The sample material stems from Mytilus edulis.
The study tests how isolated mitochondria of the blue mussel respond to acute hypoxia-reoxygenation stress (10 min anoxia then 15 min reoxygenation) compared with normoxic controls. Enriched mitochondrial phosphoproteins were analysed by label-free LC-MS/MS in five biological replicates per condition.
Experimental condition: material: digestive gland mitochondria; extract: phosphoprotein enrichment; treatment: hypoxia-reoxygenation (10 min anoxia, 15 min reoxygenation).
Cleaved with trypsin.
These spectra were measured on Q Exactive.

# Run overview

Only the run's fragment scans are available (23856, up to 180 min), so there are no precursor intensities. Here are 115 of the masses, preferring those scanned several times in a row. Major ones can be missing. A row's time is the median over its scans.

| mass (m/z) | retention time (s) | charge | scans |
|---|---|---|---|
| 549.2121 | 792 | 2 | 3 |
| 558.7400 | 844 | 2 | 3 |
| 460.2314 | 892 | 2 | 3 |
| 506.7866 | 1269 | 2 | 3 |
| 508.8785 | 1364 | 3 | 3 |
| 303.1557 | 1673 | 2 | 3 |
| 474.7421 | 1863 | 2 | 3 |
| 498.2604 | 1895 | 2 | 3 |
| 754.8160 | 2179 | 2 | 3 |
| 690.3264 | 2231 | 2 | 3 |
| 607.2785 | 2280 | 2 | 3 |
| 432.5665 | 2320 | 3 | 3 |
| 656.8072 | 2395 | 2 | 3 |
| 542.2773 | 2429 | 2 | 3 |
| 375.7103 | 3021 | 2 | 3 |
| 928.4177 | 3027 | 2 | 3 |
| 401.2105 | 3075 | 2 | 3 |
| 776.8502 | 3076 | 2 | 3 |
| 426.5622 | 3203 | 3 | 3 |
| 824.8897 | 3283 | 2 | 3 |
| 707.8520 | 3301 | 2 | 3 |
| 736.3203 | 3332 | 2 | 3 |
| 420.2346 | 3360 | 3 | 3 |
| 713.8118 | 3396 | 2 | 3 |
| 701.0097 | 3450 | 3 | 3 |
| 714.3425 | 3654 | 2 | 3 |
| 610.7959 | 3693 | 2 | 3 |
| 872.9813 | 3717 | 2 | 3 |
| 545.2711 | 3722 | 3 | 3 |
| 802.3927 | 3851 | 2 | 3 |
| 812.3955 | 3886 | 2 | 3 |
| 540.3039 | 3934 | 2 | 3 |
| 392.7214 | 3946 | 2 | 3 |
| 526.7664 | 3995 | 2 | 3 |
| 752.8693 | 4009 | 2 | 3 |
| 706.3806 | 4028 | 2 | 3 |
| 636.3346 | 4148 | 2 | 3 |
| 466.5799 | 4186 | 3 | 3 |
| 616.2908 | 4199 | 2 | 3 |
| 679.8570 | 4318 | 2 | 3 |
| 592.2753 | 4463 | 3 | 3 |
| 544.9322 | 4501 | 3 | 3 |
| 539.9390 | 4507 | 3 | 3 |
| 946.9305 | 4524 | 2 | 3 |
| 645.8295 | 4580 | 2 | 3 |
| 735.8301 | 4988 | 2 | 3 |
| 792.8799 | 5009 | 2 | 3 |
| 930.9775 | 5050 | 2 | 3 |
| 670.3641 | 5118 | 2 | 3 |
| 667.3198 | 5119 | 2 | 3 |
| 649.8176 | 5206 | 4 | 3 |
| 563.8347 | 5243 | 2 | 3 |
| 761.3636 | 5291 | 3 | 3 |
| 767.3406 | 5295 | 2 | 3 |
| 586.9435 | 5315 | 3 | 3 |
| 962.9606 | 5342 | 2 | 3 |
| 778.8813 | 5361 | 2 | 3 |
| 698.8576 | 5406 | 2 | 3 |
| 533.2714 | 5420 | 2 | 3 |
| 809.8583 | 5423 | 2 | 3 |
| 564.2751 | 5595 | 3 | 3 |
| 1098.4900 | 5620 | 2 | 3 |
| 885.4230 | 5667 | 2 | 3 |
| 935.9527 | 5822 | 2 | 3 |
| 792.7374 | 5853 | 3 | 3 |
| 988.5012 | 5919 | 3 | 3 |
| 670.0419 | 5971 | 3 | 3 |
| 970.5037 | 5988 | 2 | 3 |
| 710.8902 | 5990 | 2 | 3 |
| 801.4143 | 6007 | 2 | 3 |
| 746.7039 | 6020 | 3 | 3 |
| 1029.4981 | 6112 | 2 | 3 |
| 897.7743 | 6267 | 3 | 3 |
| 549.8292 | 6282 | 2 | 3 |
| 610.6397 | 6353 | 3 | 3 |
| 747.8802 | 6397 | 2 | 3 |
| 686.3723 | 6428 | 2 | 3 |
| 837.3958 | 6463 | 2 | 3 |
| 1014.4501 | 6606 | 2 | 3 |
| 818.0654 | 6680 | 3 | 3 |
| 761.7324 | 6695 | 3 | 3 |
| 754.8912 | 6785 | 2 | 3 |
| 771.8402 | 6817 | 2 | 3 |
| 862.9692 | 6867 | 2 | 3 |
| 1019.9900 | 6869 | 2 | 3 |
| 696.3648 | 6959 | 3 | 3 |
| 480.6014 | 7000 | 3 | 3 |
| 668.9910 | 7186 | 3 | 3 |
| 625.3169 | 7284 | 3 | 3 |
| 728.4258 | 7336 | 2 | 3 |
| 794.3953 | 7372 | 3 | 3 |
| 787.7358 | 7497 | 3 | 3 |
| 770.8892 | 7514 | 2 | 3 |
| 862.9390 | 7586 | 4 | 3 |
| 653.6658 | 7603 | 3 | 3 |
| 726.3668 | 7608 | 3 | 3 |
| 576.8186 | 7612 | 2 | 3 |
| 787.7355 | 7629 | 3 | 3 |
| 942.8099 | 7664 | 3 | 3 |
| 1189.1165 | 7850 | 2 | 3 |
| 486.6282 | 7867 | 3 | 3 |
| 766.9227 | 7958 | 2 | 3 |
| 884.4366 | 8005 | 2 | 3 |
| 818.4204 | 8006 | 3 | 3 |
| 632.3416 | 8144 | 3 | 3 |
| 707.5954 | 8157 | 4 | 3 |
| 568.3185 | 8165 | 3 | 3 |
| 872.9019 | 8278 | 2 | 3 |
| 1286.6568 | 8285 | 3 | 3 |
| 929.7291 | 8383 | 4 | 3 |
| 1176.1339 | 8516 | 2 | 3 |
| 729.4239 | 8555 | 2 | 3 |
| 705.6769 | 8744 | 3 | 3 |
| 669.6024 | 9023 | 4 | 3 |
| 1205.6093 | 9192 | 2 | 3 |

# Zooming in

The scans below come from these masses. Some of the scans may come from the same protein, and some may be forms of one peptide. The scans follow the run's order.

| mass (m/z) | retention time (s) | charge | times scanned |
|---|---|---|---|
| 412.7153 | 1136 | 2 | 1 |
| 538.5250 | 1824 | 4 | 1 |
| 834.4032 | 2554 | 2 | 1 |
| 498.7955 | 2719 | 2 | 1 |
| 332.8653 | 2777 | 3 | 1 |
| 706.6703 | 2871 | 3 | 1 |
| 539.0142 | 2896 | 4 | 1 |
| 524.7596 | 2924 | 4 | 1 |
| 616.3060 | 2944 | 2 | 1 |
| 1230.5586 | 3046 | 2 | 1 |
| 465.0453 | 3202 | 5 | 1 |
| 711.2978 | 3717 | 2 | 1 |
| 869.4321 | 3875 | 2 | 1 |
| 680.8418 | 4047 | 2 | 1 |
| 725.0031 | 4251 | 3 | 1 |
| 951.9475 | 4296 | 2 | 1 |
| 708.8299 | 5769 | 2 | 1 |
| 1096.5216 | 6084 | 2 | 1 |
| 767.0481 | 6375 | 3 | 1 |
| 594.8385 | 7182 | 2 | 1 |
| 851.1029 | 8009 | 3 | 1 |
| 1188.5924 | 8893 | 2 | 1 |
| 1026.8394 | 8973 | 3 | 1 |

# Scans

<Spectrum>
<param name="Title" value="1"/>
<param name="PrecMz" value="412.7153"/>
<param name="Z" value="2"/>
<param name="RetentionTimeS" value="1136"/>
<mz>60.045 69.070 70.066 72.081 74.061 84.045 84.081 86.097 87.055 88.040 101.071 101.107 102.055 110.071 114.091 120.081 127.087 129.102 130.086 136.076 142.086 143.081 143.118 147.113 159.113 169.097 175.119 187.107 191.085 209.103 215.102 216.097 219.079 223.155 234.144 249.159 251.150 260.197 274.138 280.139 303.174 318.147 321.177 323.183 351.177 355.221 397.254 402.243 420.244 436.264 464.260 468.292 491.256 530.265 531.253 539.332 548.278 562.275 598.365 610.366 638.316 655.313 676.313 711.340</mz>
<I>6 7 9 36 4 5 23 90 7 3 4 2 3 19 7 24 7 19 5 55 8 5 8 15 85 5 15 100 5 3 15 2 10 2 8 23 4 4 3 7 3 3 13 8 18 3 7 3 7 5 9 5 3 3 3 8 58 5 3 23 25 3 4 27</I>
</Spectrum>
Fragment assignments: 147.113 = y1 +K; 234.144 = y2 +S; 321.177 = y3 +S; 420.244 = y4 +V; 638.316 = y6 +SM; 187.107 = b2 +SV; 274.138 = b3 +S; 129.102 = y1-H2O; 130.086 = y1-NH3; 169.097 = b2-H2O; 60.045 = a1; 159.113 = a2; 318.147 = internal VSM; 72.081 = immonium V; 84.081 = immonium K-NH3; 101.107 = immonium K
Candidates:
1) SVSMVSSK | probable
Likely interfering peptide: DVAAAHIK, charge 2, m/z 412.73; its peaks: 215.102 = b2; 260.197 = y2; 397.254 = y3; 468.292 = y4; 539.332 = y5; 610.366 = y6

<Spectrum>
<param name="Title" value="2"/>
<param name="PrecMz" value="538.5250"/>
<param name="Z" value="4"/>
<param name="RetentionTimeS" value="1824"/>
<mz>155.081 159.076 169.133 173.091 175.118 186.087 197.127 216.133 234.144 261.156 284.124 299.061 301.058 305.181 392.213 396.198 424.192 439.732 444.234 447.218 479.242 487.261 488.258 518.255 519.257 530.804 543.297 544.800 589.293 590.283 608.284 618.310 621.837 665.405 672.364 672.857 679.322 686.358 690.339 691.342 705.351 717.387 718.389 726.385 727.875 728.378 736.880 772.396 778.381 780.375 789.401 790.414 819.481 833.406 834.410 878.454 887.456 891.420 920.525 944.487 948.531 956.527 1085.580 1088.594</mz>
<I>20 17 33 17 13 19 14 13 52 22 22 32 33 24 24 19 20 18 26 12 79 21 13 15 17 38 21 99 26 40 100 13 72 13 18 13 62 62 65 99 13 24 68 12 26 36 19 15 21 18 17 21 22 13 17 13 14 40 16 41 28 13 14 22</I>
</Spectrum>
Fragment assignments: 234.144 = y2 +SK; 305.181 = y3 +A; 392.213 = y4 +S; 479.242 = y5 +S; 608.284 = y6 +E; 679.322 = y7 +A; 780.375 = y8 +T; 159.076 = b2 +SA; 424.192 = b4 +QH; 878.454 = b8; 439.732 = b8 2+; 488.258 = b9 2+ +P; 1088.594 = b10 +L; 544.800 = b10 2+; 621.837 = b12 2+ +PG; 686.358 = b13 2+ +E; 736.880 = b14 2+ +T; 772.396 = b15 2+ +A; 216.133 = y2-H2O; 727.875 = b14-H2O 2+; 396.198 = a4; 155.081 = internal PG; 173.091 = internal TA; 186.087 = internal GQ; 284.124 = internal PGE; 728.378 = b14-H2O 2+ 13C
Candidates:
1) SAQHGQLRPLPGETAESSASK | secure

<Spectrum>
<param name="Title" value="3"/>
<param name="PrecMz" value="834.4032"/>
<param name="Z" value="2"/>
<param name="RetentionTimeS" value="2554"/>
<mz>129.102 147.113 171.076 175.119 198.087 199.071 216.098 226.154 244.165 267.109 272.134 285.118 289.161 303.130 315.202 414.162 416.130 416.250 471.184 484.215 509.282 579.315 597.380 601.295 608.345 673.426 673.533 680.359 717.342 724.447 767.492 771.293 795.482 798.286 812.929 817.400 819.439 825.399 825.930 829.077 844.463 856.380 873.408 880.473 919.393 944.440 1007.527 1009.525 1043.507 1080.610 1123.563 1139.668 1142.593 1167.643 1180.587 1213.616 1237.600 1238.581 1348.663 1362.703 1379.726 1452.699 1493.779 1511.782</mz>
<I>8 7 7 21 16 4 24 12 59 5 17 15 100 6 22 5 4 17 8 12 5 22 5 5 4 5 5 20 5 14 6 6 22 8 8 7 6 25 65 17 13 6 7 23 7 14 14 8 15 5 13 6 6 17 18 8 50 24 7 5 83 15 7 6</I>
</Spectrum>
Fragment assignments: 147.113 = y1 +K; 244.165 = y2 +P; 315.202 = y3 +A; 416.250 = y4 +T; 579.315 = y5 +Y; 680.359 = y6 +T; 880.473 = y8 +SL; 1009.525 = y9 +E; 1123.563 = y10 +N; 1180.587 = y11 +G; 1237.600 = y12 +G; 1452.699 = y14 +SQ; 216.098 = b2 +QS; 303.130 = b3 +S; 129.102 = y1-H2O; 226.154 = y2-H2O; 198.087 = b2-H2O; 199.071 = b2-NH3; 285.118 = b3-H2O; 414.162 = b4-NH3; 471.184 = b5-NH3; 771.293 = b8-NH3; 825.399 = prec-H2O 2+
Candidates:
1) QSSQGGNESLTYTAPK | probable

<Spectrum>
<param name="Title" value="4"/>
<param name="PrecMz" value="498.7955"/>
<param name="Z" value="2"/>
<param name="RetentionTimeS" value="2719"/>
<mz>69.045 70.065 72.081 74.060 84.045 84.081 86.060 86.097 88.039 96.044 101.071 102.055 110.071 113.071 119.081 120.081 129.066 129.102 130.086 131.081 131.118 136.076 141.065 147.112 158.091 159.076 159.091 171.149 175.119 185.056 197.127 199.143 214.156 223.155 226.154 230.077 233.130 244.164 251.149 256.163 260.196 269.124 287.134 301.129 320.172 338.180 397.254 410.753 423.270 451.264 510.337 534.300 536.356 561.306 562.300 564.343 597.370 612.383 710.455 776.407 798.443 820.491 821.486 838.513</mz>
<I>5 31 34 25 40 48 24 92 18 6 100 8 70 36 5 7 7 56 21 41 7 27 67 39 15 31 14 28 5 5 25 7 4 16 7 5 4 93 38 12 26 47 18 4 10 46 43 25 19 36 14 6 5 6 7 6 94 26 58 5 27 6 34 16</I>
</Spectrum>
Fragment assignments: 147.112 = y1 +K; 260.196 = y2 +L; 397.254 = y3 +H; 510.337 = y4 +L; 597.370 = y5 +S; 710.455 = y6 +I; 838.513 = y7 +Q; 159.076 = b2 +GT; 287.134 = b3 +Q; 129.102 = y1-H2O; 130.086 = y1-NH3; 821.486 = y7-NH3; 410.753 = y7-H2O 2+; 141.065 = b2-H2O; 269.124 = b3-H2O; 131.081 = a2; 223.155 = internal LH-CO; 251.149 = internal LH; 320.172 = internal SLH-H2O; 338.180 = internal SLH; 451.264 = internal ISLH; 74.060 = immonium T; 84.045 = immonium Q-NH3; 84.081 = immonium K-NH3; 86.097 = immonium L/I; 101.071 = immonium Q; 110.071 = immonium H
Candidates:
1) GTQISLHLK | secure

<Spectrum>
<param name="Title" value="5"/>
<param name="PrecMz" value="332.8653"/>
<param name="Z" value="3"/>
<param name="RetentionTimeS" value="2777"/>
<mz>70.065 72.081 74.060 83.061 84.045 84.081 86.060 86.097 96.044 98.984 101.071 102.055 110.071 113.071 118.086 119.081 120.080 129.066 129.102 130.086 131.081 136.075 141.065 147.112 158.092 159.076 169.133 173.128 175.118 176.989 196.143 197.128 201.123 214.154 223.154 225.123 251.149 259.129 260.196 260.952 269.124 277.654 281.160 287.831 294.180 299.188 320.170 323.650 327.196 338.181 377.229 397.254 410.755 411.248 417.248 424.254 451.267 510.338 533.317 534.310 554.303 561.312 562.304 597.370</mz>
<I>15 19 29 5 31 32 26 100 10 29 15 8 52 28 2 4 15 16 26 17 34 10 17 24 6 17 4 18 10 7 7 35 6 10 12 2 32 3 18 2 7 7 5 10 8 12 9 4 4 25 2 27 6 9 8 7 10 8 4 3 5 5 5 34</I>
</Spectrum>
Same neutral mass as scan 4, in a different charge state. Recurring here: that scan's b2, y1, y2, y3, y4 and y5.
Fragment assignments: 147.112 = y1 +K; 74.060 = y1 2+; 260.196 = y2 +L; 397.254 = y3 +H; 510.338 = y4 +L; 597.370 = y5 +S; 299.188 = y5 2+; 159.076 = b2 +GT; 129.102 = y1-H2O; 130.086 = y1-NH3; 410.755 = y7-H2O 2+; 411.248 = y7-NH3 2+; 141.065 = b2-H2O; 269.124 = b3-H2O; 131.081 = a2; 173.128 = internal IS-CO; 201.123 = internal IS; 223.154 = internal LH-CO; 251.149 = internal LH; 320.170 = internal SLH-H2O; 338.181 = internal SLH; 451.267 = internal ISLH; 84.045 = immonium Q-NH3; 84.081 = immonium K-NH3; 86.097 = immonium L/I; 101.071 = immonium Q; 110.071 = immonium H
Candidates:
1) GTQISLHLK | secure

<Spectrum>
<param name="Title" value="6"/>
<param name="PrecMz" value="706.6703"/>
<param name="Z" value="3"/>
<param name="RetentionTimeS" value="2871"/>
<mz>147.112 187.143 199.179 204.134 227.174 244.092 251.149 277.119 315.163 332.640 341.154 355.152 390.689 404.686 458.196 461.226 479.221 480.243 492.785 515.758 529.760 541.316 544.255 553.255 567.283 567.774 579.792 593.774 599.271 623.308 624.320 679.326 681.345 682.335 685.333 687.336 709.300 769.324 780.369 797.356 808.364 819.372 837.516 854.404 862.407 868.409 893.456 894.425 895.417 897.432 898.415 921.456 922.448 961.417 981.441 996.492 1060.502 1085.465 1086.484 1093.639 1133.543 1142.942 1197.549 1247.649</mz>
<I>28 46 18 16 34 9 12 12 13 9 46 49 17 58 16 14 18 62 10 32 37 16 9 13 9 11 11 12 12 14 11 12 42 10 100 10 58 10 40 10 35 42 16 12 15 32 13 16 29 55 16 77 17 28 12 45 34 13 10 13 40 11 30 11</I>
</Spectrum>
Fragment assignments: 147.112 = y1 +K; 961.417 = y9; 1060.502 = y10 +V; 1197.549 = y11 +H; 599.271 = y11 2+; 458.196 = b4; 709.300 = b6 +NH; 355.152 = b6 2+; 808.364 = b7 +V; 404.686 = b7 2+; 921.456 = b8 +L; 461.226 = b8 2+; 529.760 = b9 2+ +H; 862.407 = b16 2+; 996.492 = y10-CH4SO; 1133.543 = y11-CH4SO; 780.369 = a7; 893.456 = a8; 685.333 = prec-CH4SO 3+
Candidates:
1) ADRDNHVLHVTDTGIGM[Oxidation]TK with a sodium ion in place of a proton (+21.982 Da); the site is not settled | uncertain

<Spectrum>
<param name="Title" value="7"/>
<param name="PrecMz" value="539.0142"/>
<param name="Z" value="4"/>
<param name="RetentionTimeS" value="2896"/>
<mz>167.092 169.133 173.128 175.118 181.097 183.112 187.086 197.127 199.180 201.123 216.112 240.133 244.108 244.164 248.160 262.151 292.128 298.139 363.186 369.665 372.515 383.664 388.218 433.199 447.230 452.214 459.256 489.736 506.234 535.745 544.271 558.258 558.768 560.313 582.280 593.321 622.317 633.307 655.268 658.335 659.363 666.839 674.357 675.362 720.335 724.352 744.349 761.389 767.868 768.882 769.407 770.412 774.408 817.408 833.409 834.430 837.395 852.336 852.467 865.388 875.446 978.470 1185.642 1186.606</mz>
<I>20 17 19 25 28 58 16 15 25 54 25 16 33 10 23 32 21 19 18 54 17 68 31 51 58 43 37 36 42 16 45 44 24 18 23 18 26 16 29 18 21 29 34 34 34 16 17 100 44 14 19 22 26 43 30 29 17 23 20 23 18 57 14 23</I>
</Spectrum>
Fragment assignments: 248.160 = y2 +TK; 452.214 = y4 +GM[Oxidation]; 622.317 = y6 +GI; 383.664 = b6 2+; 865.388 = b7 +V; 433.199 = b7 2+; 978.470 = b8 +L; 489.736 = b8 2+; 372.515 = b9 3+ +H; 658.335 = b11 2+ +VT; 388.218 = y4-CH4SO; 875.446 = y9-CH4SO; 837.395 = a7
Candidates:
1) ADRDNH[Carbamidomethyl]VLHVTDTGIGM[Oxidation]TK | outside chance

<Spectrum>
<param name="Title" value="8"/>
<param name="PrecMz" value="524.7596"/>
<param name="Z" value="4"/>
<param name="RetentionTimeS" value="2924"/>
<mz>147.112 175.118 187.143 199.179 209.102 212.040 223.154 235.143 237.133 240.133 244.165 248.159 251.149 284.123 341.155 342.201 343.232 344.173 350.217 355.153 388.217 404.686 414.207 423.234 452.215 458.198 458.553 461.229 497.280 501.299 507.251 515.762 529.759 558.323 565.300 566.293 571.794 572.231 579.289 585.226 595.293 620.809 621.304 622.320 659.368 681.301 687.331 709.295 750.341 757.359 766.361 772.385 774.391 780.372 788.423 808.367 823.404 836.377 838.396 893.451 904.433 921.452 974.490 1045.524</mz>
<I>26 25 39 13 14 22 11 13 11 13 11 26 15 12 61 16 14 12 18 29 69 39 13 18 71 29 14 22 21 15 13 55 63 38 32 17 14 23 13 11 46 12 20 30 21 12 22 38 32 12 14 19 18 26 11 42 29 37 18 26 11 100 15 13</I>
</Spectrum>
Fragment assignments: 147.112 = y1 +K; 248.159 = y2 +T; 452.215 = y4 +GM[Oxidation]; 565.300 = y5 +I; 622.320 = y6 +G; 838.396 = y8 +DT; 458.198 = b4; 709.295 = b6 +NH; 355.153 = b6 2+; 808.367 = b7 +V; 404.686 = b7 2+; 921.452 = b8 +L; 461.229 = b8 2+; 529.759 = b9 2+ +H; 579.289 = b10 2+ +V; 687.331 = b12 2+ +TD; 458.553 = b12 3+; 766.361 = b14 2+ +TG; 388.217 = y4-CH4SO; 501.299 = y5-CH4SO; 558.323 = y6-CH4SO; 659.368 = y7-CH4SO; 774.391 = y8-CH4SO; 904.433 = b8-NH3; 620.809 = b11-H2O 2+; 621.304 = b11-NH3 2+; 757.359 = b14-H2O 2+; 681.301 = a6; 780.372 = a7; 893.451 = a8; 223.154 = internal LH-CO; 237.133 = internal HV; 251.149 = internal LH; 350.217 = internal HVL
Candidates:
1) ADRDNHVLHVTDTGIGM[Oxidation]TK | secure

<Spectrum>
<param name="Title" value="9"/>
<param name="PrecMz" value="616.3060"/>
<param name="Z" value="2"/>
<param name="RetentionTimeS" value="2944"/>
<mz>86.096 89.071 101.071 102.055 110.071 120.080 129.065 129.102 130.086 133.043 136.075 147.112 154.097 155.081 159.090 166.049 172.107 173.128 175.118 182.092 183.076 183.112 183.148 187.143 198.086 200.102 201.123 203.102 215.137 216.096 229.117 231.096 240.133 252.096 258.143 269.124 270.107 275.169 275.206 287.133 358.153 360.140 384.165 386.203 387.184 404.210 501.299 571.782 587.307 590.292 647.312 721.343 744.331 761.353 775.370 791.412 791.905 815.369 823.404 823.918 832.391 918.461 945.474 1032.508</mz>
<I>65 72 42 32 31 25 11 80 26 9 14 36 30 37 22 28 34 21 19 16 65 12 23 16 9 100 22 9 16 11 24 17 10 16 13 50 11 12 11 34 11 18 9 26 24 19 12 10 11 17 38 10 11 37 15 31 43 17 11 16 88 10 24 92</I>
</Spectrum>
Fragment assignments: 147.112 = y1 +K; 404.210 = y3 +QE; 590.292 = y4 +W; 647.312 = y5 +G; 761.353 = y6 +N; 832.391 = y7 +A; 945.474 = y8 +I; 1032.508 = y9 +S; 200.102 = b2 +AQ; 287.133 = b3 +S; 129.102 = y1-H2O; 130.086 = y1-NH3; 258.143 = y2-H2O; 386.203 = y3-H2O; 387.184 = y3-NH3; 744.331 = y6-NH3; 815.369 = y7-NH3; 571.782 = y10-H2O 2+; 182.092 = b2-H2O; 183.076 = b2-NH3; 269.124 = b3-H2O; 270.107 = b3-NH3; 172.107 = a2; 173.128 = internal SI-CO; 183.112 = internal SI-H2O; 198.086 = internal QS-H2O; 201.123 = internal SI; 216.096 = internal QS; 86.096 = immonium L/I; 101.071 = immonium Q; 102.055 = immonium E; 159.090 = immonium W
Candidates:
1) AQSIANGWQEK | secure

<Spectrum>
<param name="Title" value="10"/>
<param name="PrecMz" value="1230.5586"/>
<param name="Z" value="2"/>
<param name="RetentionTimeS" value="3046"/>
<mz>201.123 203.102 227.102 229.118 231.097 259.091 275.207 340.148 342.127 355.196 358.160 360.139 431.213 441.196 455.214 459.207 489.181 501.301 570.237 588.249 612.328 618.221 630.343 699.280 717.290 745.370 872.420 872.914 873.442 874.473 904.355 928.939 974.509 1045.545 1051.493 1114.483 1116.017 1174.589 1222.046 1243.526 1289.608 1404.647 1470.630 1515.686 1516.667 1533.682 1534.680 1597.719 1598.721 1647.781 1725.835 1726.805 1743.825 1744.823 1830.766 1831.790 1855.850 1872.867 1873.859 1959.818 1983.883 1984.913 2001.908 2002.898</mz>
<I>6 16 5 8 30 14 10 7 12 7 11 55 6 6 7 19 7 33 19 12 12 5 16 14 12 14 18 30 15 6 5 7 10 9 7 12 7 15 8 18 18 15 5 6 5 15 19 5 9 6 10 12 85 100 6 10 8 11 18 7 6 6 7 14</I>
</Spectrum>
Fragment assignments: 275.207 = y2 +KK; 501.301 = y4 +PE; 630.343 = y5 +E; 745.370 = y6 +D; 974.509 = y8 +TK; 1045.545 = y9 +A; 1174.589 = y10 +E; 1289.608 = y11 +D; 1404.647 = y12 +D; 1533.682 = y13 +E; 1743.825 = y15 +PI; 872.420 = y15 2+; 1872.867 = y16 +E; 2001.908 = y17 +E; 231.097 = b2 +TE; 360.139 = b3 +E; 459.207 = b4 +V; 588.249 = b5 +E; 717.290 = b6 +E; 1830.766 = b16; 1959.818 = b17 +E; 612.328 = y5-H2O; 1515.686 = y13-H2O; 1516.667 = y13-NH3; 1726.805 = y15-NH3; 1855.850 = y16-NH3; 1983.883 = y17-H2O; 342.127 = b3-H2O; 441.196 = b4-H2O; 570.237 = b5-H2O; 699.280 = b6-H2O; 203.102 = a2; 431.213 = a4; 1222.046 = prec-NH3 2+; 201.123 = internal EV-CO; 227.102 = internal EP; 229.118 = internal EV; 259.091 = internal EE; 340.148 = internal EEV-H2O; 355.196 = internal PEK; 358.160 = internal EEV; 455.214 = internal VEEP; 872.914 = y15 2+ 13C; 1534.680 = y13 13C; 1744.823 = y15 13C; 1873.859 = y16 13C; 2002.898 = y17 13C
Candidates:
1) TEEVEEPIEDDEATKDEPEKK | secure

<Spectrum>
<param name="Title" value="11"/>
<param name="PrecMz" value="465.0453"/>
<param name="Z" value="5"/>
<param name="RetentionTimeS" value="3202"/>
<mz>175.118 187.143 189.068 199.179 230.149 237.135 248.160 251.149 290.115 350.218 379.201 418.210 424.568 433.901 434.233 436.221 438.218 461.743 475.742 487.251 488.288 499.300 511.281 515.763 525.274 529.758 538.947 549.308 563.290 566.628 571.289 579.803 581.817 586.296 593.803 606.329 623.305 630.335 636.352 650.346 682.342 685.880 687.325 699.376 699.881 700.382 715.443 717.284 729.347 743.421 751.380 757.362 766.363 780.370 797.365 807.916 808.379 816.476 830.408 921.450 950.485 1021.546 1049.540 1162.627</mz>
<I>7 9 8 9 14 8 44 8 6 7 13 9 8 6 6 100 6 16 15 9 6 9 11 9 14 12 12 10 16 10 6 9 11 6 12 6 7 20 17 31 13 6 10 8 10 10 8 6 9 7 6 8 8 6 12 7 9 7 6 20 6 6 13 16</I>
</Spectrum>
Fragment assignments: 248.160 = y2 +TK; 379.201 = y3 +M; 436.221 = y4 +G; 549.308 = y5 +I; 606.329 = y6 +G; 699.376 = b6; 950.485 = b8 +NH; 475.742 = b8 2+; 1049.540 = b9 +V; 525.274 = b9 2+; 1162.627 = b10 +L; 581.817 = b10 2+; 650.346 = b11 2+ +H; 433.901 = b11 3+; 699.881 = b12 2+ +V; 807.916 = b14 2+ +TD; 538.947 = b14 3+; 230.149 = y2-H2O; 418.210 = y4-H2O; 571.289 = y11-H2O 2+; 682.342 = b6-NH3; 1021.546 = a9; 189.068 = internal GM; 237.135 = internal HV; 251.149 = internal LH; 290.115 = internal GMT; 350.218 = internal HVL; 434.233 = b11 3+ 13C; 700.382 = b12 2+ 13C
Candidates:
1) IKADRDNHVLHVTDTGIGMTK | secure

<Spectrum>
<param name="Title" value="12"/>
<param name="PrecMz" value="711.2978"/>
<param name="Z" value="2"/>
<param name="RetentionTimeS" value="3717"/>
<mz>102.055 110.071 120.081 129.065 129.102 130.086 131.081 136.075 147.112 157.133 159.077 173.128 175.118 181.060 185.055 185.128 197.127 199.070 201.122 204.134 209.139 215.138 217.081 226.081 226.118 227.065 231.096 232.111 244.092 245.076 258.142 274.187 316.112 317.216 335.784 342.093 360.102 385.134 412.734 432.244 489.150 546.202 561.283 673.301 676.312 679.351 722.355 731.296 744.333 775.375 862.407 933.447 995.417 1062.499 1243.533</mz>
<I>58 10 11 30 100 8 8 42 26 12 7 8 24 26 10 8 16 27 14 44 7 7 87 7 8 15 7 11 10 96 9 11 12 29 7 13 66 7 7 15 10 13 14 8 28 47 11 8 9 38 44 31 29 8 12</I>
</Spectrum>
Fragment assignments: 147.112 = y1 +K; 204.134 = y2 +G; 317.216 = y3 +I; 432.244 = y4 +D; 561.283 = y5 +E; 676.312 = y6 +D; 775.375 = y7 +V; 862.407 = y8 +S; 933.447 = y9 +A; 1062.499 = y10 +E; 245.076 = b2 +DE; 360.102 = b3 +D; 489.150 = b4 +E; 129.102 = y1-H2O; 130.086 = y1-NH3; 227.065 = b2-H2O; 342.093 = b3-H2O; 217.081 = a2; 131.081 = internal AS-CO; 159.077 = internal AS; 258.142 = internal ASV; 316.112 = internal DEA; 102.055 = immonium E
Candidates:
1) DEDEASVDEDIGK | secure

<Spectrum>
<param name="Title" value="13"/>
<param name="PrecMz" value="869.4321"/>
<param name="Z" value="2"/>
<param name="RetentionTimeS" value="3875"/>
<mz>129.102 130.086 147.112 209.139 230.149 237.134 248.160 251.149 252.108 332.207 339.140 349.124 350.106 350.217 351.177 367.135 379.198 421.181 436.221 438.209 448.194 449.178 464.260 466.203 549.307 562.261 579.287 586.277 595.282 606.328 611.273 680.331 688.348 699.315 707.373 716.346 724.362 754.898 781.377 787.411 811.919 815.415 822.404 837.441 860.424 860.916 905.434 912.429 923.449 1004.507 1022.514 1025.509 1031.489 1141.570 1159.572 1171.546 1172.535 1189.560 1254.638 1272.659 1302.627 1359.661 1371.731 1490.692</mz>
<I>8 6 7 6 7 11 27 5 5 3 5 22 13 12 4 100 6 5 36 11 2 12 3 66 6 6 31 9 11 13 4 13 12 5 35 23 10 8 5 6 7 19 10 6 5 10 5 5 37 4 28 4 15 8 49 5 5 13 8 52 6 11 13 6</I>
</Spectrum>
Compared with scan 11, this peptide measures about 583.34 Da lighter. The peaks in common include scan 11's y2, y3, y4, y5 and y6. Shifted by that mass: that scan's b8 to 367.135 (b3 here), b9 to 466.203 (b4 here), b10 to 579.287 (b5 here).
Fragment assignments: 147.112 = y1 +K; 248.160 = y2 +T; 379.198 = y3 +M; 436.221 = y4 +G; 549.307 = y5 +I; 606.328 = y6 +G; 707.373 = y7 +T; 822.404 = y8 +D; 923.449 = y9 +T; 1022.514 = y10 +V; 1159.572 = y11 +H; 1272.659 = y12 +L; 1371.731 = y13 +V; 754.898 = y14 2+ +H; 811.919 = y15 2+ +N; 367.135 = b3 +DNH; 466.203 = b4 +V; 579.287 = b5 +L; 716.346 = b6 +H; 815.415 = b7 +V; 1031.489 = b9 +TD; 1189.560 = b11 +TG; 595.282 = b11 2+; 1302.627 = b12 +I; 1359.661 = b13 +G; 680.331 = b13 2+; 1490.692 = b14 +M; 129.102 = y1-H2O; 130.086 = y1-NH3; 230.149 = y2-H2O; 905.434 = y9-H2O; 1004.507 = y10-H2O; 1141.570 = y11-H2O; 1254.638 = y12-H2O; 349.124 = b3-H2O; 350.106 = b3-NH3; 448.194 = b4-H2O; 449.178 = b4-NH3; 562.261 = b5-NH3; 699.315 = b6-NH3; 1171.546 = b11-H2O; 1172.535 = b11-NH3; 586.277 = b11-H2O 2+; 339.140 = a3; 438.209 = a4; 688.348 = a6; 860.424 = prec-H2O 2+; 860.916 = prec-NH3 2+; 209.139 = internal HV-CO; 237.134 = internal HV; 251.149 = internal LH; 252.108 = internal NH; 350.217 = internal HVL; 351.177 = internal NHV; 464.260 = internal NHVL
Candidates:
1) DNHVLHVTDTGIGMTK | secure

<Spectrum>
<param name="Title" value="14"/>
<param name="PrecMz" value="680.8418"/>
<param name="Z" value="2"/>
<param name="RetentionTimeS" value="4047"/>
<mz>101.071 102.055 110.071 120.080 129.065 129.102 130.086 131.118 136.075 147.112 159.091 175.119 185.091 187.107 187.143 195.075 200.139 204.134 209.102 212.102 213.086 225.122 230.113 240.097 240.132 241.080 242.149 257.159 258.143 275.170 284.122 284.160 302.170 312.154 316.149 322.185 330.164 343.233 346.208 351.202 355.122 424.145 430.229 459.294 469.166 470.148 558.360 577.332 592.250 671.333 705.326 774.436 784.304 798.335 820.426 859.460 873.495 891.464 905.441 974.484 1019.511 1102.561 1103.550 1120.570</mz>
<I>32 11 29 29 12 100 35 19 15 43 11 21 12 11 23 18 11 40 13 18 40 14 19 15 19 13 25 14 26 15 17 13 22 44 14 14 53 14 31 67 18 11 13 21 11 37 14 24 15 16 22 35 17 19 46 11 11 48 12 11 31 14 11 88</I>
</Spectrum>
Fragment assignments: 147.112 = y1 +K; 275.170 = y2 +Q; 346.208 = y3 +A; 459.294 = y4 +L; 558.360 = y5 +V; 774.436 = y7 +SE; 873.495 = y8 +V; 1102.561 = y10 +ND; 129.102 = y1-H2O; 130.086 = y1-NH3; 257.159 = y2-H2O; 258.143 = y2-NH3; 240.097 = b2-H2O; 241.080 = b2-NH3; 355.122 = b3-NH3; 469.166 = b4-H2O; 470.148 = b4-NH3; 784.304 = b7-H2O; 101.071 = a1; 230.113 = a2; 671.333 = prec-H2O 2+; 316.149 = internal VSE; 102.055 = immonium E
Candidates:
1) QENDVSEVLAQK isolated at M+1 | secure

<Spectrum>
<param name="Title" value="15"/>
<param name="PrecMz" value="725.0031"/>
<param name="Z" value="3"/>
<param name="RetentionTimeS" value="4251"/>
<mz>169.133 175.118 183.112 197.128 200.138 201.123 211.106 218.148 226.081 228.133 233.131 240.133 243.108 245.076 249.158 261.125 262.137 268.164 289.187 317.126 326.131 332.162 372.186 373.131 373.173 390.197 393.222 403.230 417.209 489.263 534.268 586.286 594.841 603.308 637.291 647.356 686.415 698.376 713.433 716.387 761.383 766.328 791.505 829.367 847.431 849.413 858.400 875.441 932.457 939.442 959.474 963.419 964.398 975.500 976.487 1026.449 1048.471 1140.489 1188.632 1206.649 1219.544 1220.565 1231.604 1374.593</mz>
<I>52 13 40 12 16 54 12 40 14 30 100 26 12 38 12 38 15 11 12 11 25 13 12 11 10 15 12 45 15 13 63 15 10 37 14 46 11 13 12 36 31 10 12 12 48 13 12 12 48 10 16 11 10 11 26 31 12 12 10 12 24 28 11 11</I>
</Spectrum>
Fragment assignments: 218.148 = y2 +AK; 289.187 = y3 +A; 403.230 = y4 +N; 534.268 = y5 +M; 647.356 = y6 +L; 761.383 = y7 +N; 875.441 = y8 +N; 932.457 = y9 +G; 829.367 = y15 2+; 261.125 = b2 +M[Oxidation]L; 332.162 = b3 +A; 1026.449 = b9; 1140.489 = b10 +N; 200.138 = y2-H2O; 201.123 = y2-NH3; 858.400 = y8-NH3; 1374.593 = y13-NH3; 197.128 = b2-CH4SO; 268.164 = b3-CH4SO; 233.131 = a2; 228.133 = internal NL; 245.076 = internal ED; 317.126 = internal MNA; 393.222 = internal AALH
Candidates:
1) M[Oxidation]LAALHEDENTGNNLMNAAK | secure

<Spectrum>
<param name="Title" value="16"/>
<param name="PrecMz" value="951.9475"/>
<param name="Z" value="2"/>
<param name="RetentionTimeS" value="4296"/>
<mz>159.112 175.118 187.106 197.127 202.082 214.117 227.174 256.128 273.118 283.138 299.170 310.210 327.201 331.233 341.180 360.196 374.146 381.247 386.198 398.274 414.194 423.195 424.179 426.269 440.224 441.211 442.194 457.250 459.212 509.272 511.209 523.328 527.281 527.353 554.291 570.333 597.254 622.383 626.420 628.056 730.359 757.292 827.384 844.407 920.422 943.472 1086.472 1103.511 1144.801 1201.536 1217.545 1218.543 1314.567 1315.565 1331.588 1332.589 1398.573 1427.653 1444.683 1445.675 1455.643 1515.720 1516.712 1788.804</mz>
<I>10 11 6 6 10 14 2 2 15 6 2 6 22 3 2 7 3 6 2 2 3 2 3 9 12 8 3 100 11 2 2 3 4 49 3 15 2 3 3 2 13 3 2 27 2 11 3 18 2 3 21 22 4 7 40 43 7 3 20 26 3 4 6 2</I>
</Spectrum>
Fragment assignments: 175.118 = y1 +R; 360.196 = y3 +GQ; 457.250 = y4 +P; 570.333 = y5 +L; 730.359 = y6 +C[Carbamidomethyl]; 844.407 = y7 +N; 943.472 = y8 +V; 1103.511 = y9 +C[Carbamidomethyl]; 1217.545 = y10 +N; 1331.588 = y11 +N; 1444.683 = y12 +L; 1515.720 = y13 +A; 187.106 = b2 +SV; 459.212 = b5 +SNA; 440.224 = y4-NH3; 827.384 = y7-NH3; 1086.472 = y9-NH3; 1314.567 = y11-NH3; 1427.653 = y12-NH3; 256.128 = b3-H2O; 441.211 = b5-H2O; 442.194 = b5-NH3; 554.291 = b6-H2O; 1315.565 = b12-H2O; 159.112 = a2; 202.082 = internal SN; 214.117 = internal VN; 273.118 = internal SNA; 283.138 = internal PGQ; 299.170 = internal NAL; 374.146 = internal NC[Carbamidomethyl]V; 1218.543 = y10 13C; 1332.589 = y11 13C; 1445.675 = y12 13C; 1516.712 = y13 13C
Candidates:
1) SVSNALNNC[Carbamidomethyl]VNC[Carbamidomethyl]LPGQR | secure

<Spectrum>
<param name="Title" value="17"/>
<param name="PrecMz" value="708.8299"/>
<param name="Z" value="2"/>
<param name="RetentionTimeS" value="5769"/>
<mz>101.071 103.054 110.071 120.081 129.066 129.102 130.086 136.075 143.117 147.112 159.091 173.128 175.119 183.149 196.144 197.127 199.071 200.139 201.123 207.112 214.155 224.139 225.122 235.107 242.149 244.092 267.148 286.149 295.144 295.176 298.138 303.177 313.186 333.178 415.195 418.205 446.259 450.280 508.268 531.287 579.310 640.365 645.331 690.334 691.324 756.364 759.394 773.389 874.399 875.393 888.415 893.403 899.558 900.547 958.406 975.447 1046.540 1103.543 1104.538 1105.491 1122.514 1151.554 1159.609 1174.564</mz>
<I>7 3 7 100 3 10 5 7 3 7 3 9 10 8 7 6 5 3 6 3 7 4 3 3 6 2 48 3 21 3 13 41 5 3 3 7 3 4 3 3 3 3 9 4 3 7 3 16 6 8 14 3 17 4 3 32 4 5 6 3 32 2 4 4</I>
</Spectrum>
Fragment assignments: 175.119 = y1 +R; 303.177 = y2 +Q; 418.205 = y3 +D; 531.287 = y4 +I; 645.331 = y5 +N; 773.389 = y6 +Q; 888.415 = y7 +D; 975.447 = y8 +S; 1122.514 = y9 +F; 295.144 = b2 +FF; 286.149 = y2-NH3; 756.364 = y6-NH3; 1105.491 = y9-NH3; 267.148 = a2; 207.112 = internal FS-CO; 235.107 = internal FS; 244.092 = internal DQ; 101.071 = immonium Q; 120.081 = immonium F
Candidates:
1) FFFSDQNIDQR | secure

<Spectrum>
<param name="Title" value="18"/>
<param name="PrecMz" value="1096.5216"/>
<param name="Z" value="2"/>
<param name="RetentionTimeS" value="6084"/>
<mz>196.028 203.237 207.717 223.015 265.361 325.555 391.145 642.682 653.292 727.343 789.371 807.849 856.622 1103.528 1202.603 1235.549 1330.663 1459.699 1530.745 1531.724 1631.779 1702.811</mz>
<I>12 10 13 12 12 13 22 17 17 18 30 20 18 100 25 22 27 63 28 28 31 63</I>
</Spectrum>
Fragment assignments: 789.371 = y6; 1103.528 = y9 +SQV; 1202.603 = y10 +V; 1330.663 = y11 +Q; 1459.699 = y12 +E; 1530.745 = y13 +A; 1631.779 = y14 +T; 1702.811 = y15 +A; 391.145 = b4
Candidates:
1) SSTDVATAEQVSQVEEELNR | probable

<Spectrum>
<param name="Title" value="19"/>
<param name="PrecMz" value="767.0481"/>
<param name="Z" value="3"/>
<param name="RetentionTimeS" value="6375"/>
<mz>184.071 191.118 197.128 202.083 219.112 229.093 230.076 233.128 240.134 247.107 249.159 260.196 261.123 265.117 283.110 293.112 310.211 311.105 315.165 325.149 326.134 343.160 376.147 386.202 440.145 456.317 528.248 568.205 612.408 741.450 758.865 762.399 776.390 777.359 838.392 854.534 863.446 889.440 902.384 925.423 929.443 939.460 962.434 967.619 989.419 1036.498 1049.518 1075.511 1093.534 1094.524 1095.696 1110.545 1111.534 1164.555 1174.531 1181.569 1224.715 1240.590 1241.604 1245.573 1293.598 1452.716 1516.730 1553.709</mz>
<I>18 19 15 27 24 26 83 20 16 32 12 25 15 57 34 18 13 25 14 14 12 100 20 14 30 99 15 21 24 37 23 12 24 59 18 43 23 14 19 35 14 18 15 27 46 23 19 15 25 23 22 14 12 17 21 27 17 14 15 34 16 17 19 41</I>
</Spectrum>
Fragment assignments: 528.248 = y4; 902.384 = y8; 989.419 = y9 +S; 1174.531 = y10 +K[Carbamidomethyl]; 1245.573 = y11 +A; 1516.730 = y14 +GTI; 758.865 = y14 2+; 929.443 = y17 2+ +NNL; 230.076 = b2 +ND; 343.160 = b3 +L; 838.392 = y8-CH4SO; 925.423 = y9-CH4SO; 1181.569 = y11-CH4SO; 325.149 = b3-H2O; 326.134 = b3-NH3; 202.083 = a2; 315.165 = a3; 386.202 = internal NLGT
Candidates:
1) NDLVNNLGTIAK[Carbamidomethyl]SGTSEFM[Oxidation]SK | uncertain

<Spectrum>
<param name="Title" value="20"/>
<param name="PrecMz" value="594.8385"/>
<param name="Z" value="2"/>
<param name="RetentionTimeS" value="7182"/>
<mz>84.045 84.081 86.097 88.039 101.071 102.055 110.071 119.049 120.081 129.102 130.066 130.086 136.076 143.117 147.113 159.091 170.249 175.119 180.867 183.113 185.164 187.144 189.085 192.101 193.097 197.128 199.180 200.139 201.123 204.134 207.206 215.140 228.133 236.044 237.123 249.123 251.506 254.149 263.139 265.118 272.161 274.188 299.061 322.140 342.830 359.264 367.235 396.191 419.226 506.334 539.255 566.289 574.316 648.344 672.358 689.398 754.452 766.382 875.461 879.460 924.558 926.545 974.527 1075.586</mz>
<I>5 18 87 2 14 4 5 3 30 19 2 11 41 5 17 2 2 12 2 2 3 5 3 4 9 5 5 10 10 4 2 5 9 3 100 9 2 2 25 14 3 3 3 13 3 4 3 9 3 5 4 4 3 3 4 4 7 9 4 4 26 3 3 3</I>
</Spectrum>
Fragment assignments: 147.113 = y1 +K; 359.264 = y3 +LV; 506.334 = y4 +F; 754.452 = y6 +TF; 924.558 = y8 +GI; 265.118 = b2 +TY; 322.140 = b3 +G; 129.102 = y1-H2O; 130.086 = y1-NH3; 237.123 = a2; 187.144 = internal IT-CO; 197.128 = internal IT-H2O; 215.140 = internal IT; 249.123 = internal TF; 254.149 = internal GIT-H2O; 272.161 = internal GIT; 396.191 = internal TFF; 419.226 = internal GITF; 84.081 = immonium K-NH3; 86.097 = immonium L/I; 120.081 = immonium F; 136.076 = immonium Y
Candidates:
1) TYGITFFLVK | secure

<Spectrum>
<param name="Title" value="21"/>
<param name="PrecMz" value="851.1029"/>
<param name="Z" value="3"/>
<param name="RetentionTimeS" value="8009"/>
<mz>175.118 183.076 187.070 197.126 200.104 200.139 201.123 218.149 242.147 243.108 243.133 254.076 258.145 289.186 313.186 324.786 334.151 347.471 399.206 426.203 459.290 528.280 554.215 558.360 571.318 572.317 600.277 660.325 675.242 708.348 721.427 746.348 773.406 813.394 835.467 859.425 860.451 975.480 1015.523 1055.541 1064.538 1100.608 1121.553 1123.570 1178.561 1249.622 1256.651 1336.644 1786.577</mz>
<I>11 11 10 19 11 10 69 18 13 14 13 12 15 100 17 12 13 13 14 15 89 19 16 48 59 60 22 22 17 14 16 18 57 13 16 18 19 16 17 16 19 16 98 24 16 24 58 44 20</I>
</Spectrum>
Fragment assignments: 218.149 = y2 +AK; 289.186 = y3 +A; 459.290 = y5 +GI; 558.360 = y6 +V; 721.427 = y7 +Y; 835.467 = y8 +N; 1064.538 = y10 +ND; 1121.553 = y11 +G; 1249.622 = y12 +Q; 1336.644 = y13 +S; 201.123 = b2 +TV; 258.145 = b3 +G; 746.348 = b8; 859.425 = b9 +L; 200.139 = y2-H2O; 600.277 = b7-H2O; 1055.541 = b11-H2O; 200.104 = internal AQ; 242.147 = internal QL; 313.186 = internal AQL
Candidates:
1) TVGSAMAQLLTAASQGNDNYVGIAAK | secure

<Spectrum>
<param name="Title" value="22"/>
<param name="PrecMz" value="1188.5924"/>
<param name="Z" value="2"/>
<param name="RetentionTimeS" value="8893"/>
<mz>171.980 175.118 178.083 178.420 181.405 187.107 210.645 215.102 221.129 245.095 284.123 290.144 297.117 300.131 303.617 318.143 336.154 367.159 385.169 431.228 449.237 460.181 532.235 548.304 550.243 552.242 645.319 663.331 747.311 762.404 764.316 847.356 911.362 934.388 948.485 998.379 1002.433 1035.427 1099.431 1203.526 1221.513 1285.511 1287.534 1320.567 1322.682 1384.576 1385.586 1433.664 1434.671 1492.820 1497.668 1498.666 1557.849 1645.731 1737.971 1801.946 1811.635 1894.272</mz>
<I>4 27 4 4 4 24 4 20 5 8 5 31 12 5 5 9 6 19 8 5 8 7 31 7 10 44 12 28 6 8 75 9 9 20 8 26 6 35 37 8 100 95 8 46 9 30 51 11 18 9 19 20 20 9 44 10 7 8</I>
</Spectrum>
Fragment assignments: nothing assigned
Candidates: no confident match

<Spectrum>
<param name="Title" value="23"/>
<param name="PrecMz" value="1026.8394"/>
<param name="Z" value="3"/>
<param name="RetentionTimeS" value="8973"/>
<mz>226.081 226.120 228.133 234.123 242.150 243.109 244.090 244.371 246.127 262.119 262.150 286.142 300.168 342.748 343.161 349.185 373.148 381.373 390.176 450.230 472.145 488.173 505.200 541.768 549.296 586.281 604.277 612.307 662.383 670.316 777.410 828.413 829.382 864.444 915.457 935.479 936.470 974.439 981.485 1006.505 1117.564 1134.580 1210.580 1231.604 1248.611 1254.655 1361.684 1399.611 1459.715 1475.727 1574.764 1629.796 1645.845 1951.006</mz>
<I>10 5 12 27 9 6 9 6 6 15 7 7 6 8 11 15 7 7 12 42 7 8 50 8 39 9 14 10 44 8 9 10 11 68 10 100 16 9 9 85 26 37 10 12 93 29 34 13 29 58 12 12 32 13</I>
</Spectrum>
Fragment assignments: 262.150 = y2 +SR; 349.185 = y3 +S; 450.230 = y4 +T; 549.296 = y5 +V; 662.383 = y6 +I; 777.410 = y7 +D; 864.444 = y8 +S; 935.479 = y9 +A; 1006.505 = y10 +A; 1134.580 = y11 +Q; 1248.611 = y12 +N; 1361.684 = y13 +L; 1475.727 = y14 +N; 1645.845 = y16 +AV; 262.119 = b2 +NF; 390.176 = b3 +Q; 505.200 = b4 +D; 604.277 = b5 +V; 974.439 = b8 +QLE; 1117.564 = y11-NH3; 1231.604 = y12-NH3; 373.148 = b3-NH3; 488.173 = b4-NH3; 234.123 = a2; 228.133 = internal VQ; 242.150 = internal QL; 243.109 = internal NQ; 244.090 = internal QD; 343.161 = internal QDV
Candidates:
1) NFQDVQLEMNNVAVNLNQAASDIVTSSR isolated at M+1 | probable

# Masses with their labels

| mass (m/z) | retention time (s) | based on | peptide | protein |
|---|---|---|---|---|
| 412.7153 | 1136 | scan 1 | SVSMVSSK | TLN (A0A8S3Q0V7) |
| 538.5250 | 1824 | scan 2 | SAQHGQLRPLPGETAESSASK | TLN (A0A8S3Q0V7) |
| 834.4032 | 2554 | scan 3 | QSSQGGNESLTYTAPK | peptidylprolyl isomerase (A0A8S3TYQ9) |
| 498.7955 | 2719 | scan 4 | GTQISLHLK | HSP90B (A0A8S3S5L7) |
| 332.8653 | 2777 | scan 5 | GTQISLHLK | HSP90B (A0A8S3S5L7) |
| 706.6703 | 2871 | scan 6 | ADRDNHVLHVTDTGIGM[Oxidation]TK with a sodium ion in place of a proton (+21.982 Da) (unlocalised) (only a guess) | HSP90B (A0A8S3S5L7), if the peptide is right |
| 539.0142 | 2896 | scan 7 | ADRDNH[Carbamidomethyl]VLHVTDTGIGM[Oxidation]TK (only a guess) | HSP90B (A0A8S3S5L7), if the peptide is right |
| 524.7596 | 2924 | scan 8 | ADRDNHVLHVTDTGIGM[Oxidation]TK | HSP90B (A0A8S3S5L7) |
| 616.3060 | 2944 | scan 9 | AQSIANGWQEK | Major facilitator superfamily domain-containing protein 10 (A0A8S3R271) |
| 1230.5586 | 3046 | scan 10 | TEEVEEPIEDDEATKDEPEKK | HSP90B (A0A8S3S5L7) |
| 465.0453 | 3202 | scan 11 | IKADRDNHVLHVTDTGIGMTK | HSP90B (A0A8S3S5L7) |
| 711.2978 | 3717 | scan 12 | DEDEASVDEDIGK | HSP90B (A0A8S3S5L7) |
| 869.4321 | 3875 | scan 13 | DNHVLHVTDTGIGMTK | HSP90B (A0A8S3S5L7) |
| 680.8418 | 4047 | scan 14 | QENDVSEVLAQK isolated at M+1 | Major facilitator superfamily domain-containing protein 10 (A0A8S3R271) |
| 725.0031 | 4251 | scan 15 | M[Oxidation]LAALHEDENTGNNLMNAAK | TLN (A0A8S3Q0V7) |
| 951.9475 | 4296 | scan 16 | SVSNALNNC[Carbamidomethyl]VNC[Carbamidomethyl]LPGQR | TLN (A0A8S3Q0V7) |
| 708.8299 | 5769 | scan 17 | FFFSDQNIDQR | TLN (A0A8S3Q0V7) |
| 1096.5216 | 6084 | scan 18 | SSTDVATAEQVSQVEEELNR | peptidylprolyl isomerase (A0A8S3TYQ9) |
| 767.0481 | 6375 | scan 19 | NDLVNNLGTIAK[Carbamidomethyl]SGTSEFM[Oxidation]SK (only a guess) | HSP90B (A0A8S3S5L7), if the peptide is right |
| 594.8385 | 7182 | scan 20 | TYGITFFLVK | TLN (A0A8S3Q0V7) |
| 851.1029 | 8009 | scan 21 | TVGSAMAQLLTAASQGNDNYVGIAAK | TLN (A0A8S3Q0V7) |
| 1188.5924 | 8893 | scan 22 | not assigned | - |
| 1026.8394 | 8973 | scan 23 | NFQDVQLEMNNVAVNLNQAASDIVTSSR isolated at M+1 | TLN (A0A8S3Q0V7) |

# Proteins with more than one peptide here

- Scans 1, 2, 15, 16, 17, 20, 21 and 23: 8 peptides of TLN (MEDL_3174, A0A8S3Q0V7). These scans cover residues 200-210, 313-322, 552-571, 964-984, 991-1016, 1085-1101, 1128-1155 and 1201-1208 of its 1574 residues.
- Scans 3 and 18: 2 peptides of peptidylprolyl isomerase (MEDL_49013, A0A8S3TYQ9). These scans cover residues 30-45 and 757-776 of its 1250 residues.
- Scans 4, 5, 8, 10, 11, 12 and 13: 6 peptides of HSP90B (MEDL_30204, A0A8S3S5L7). These scans cover residues 27-39, 138-158, 245-253 and 287-307 of its 312 residues. Scans 6, 7 and 19 may belong here too.
- Scans 9 and 14: 2 peptides of Major facilitator superfamily domain-containing protein 10 (MEDL_15853, A0A8S3R271). These scans cover residues 6-17 and 226-236 of its 378 residues.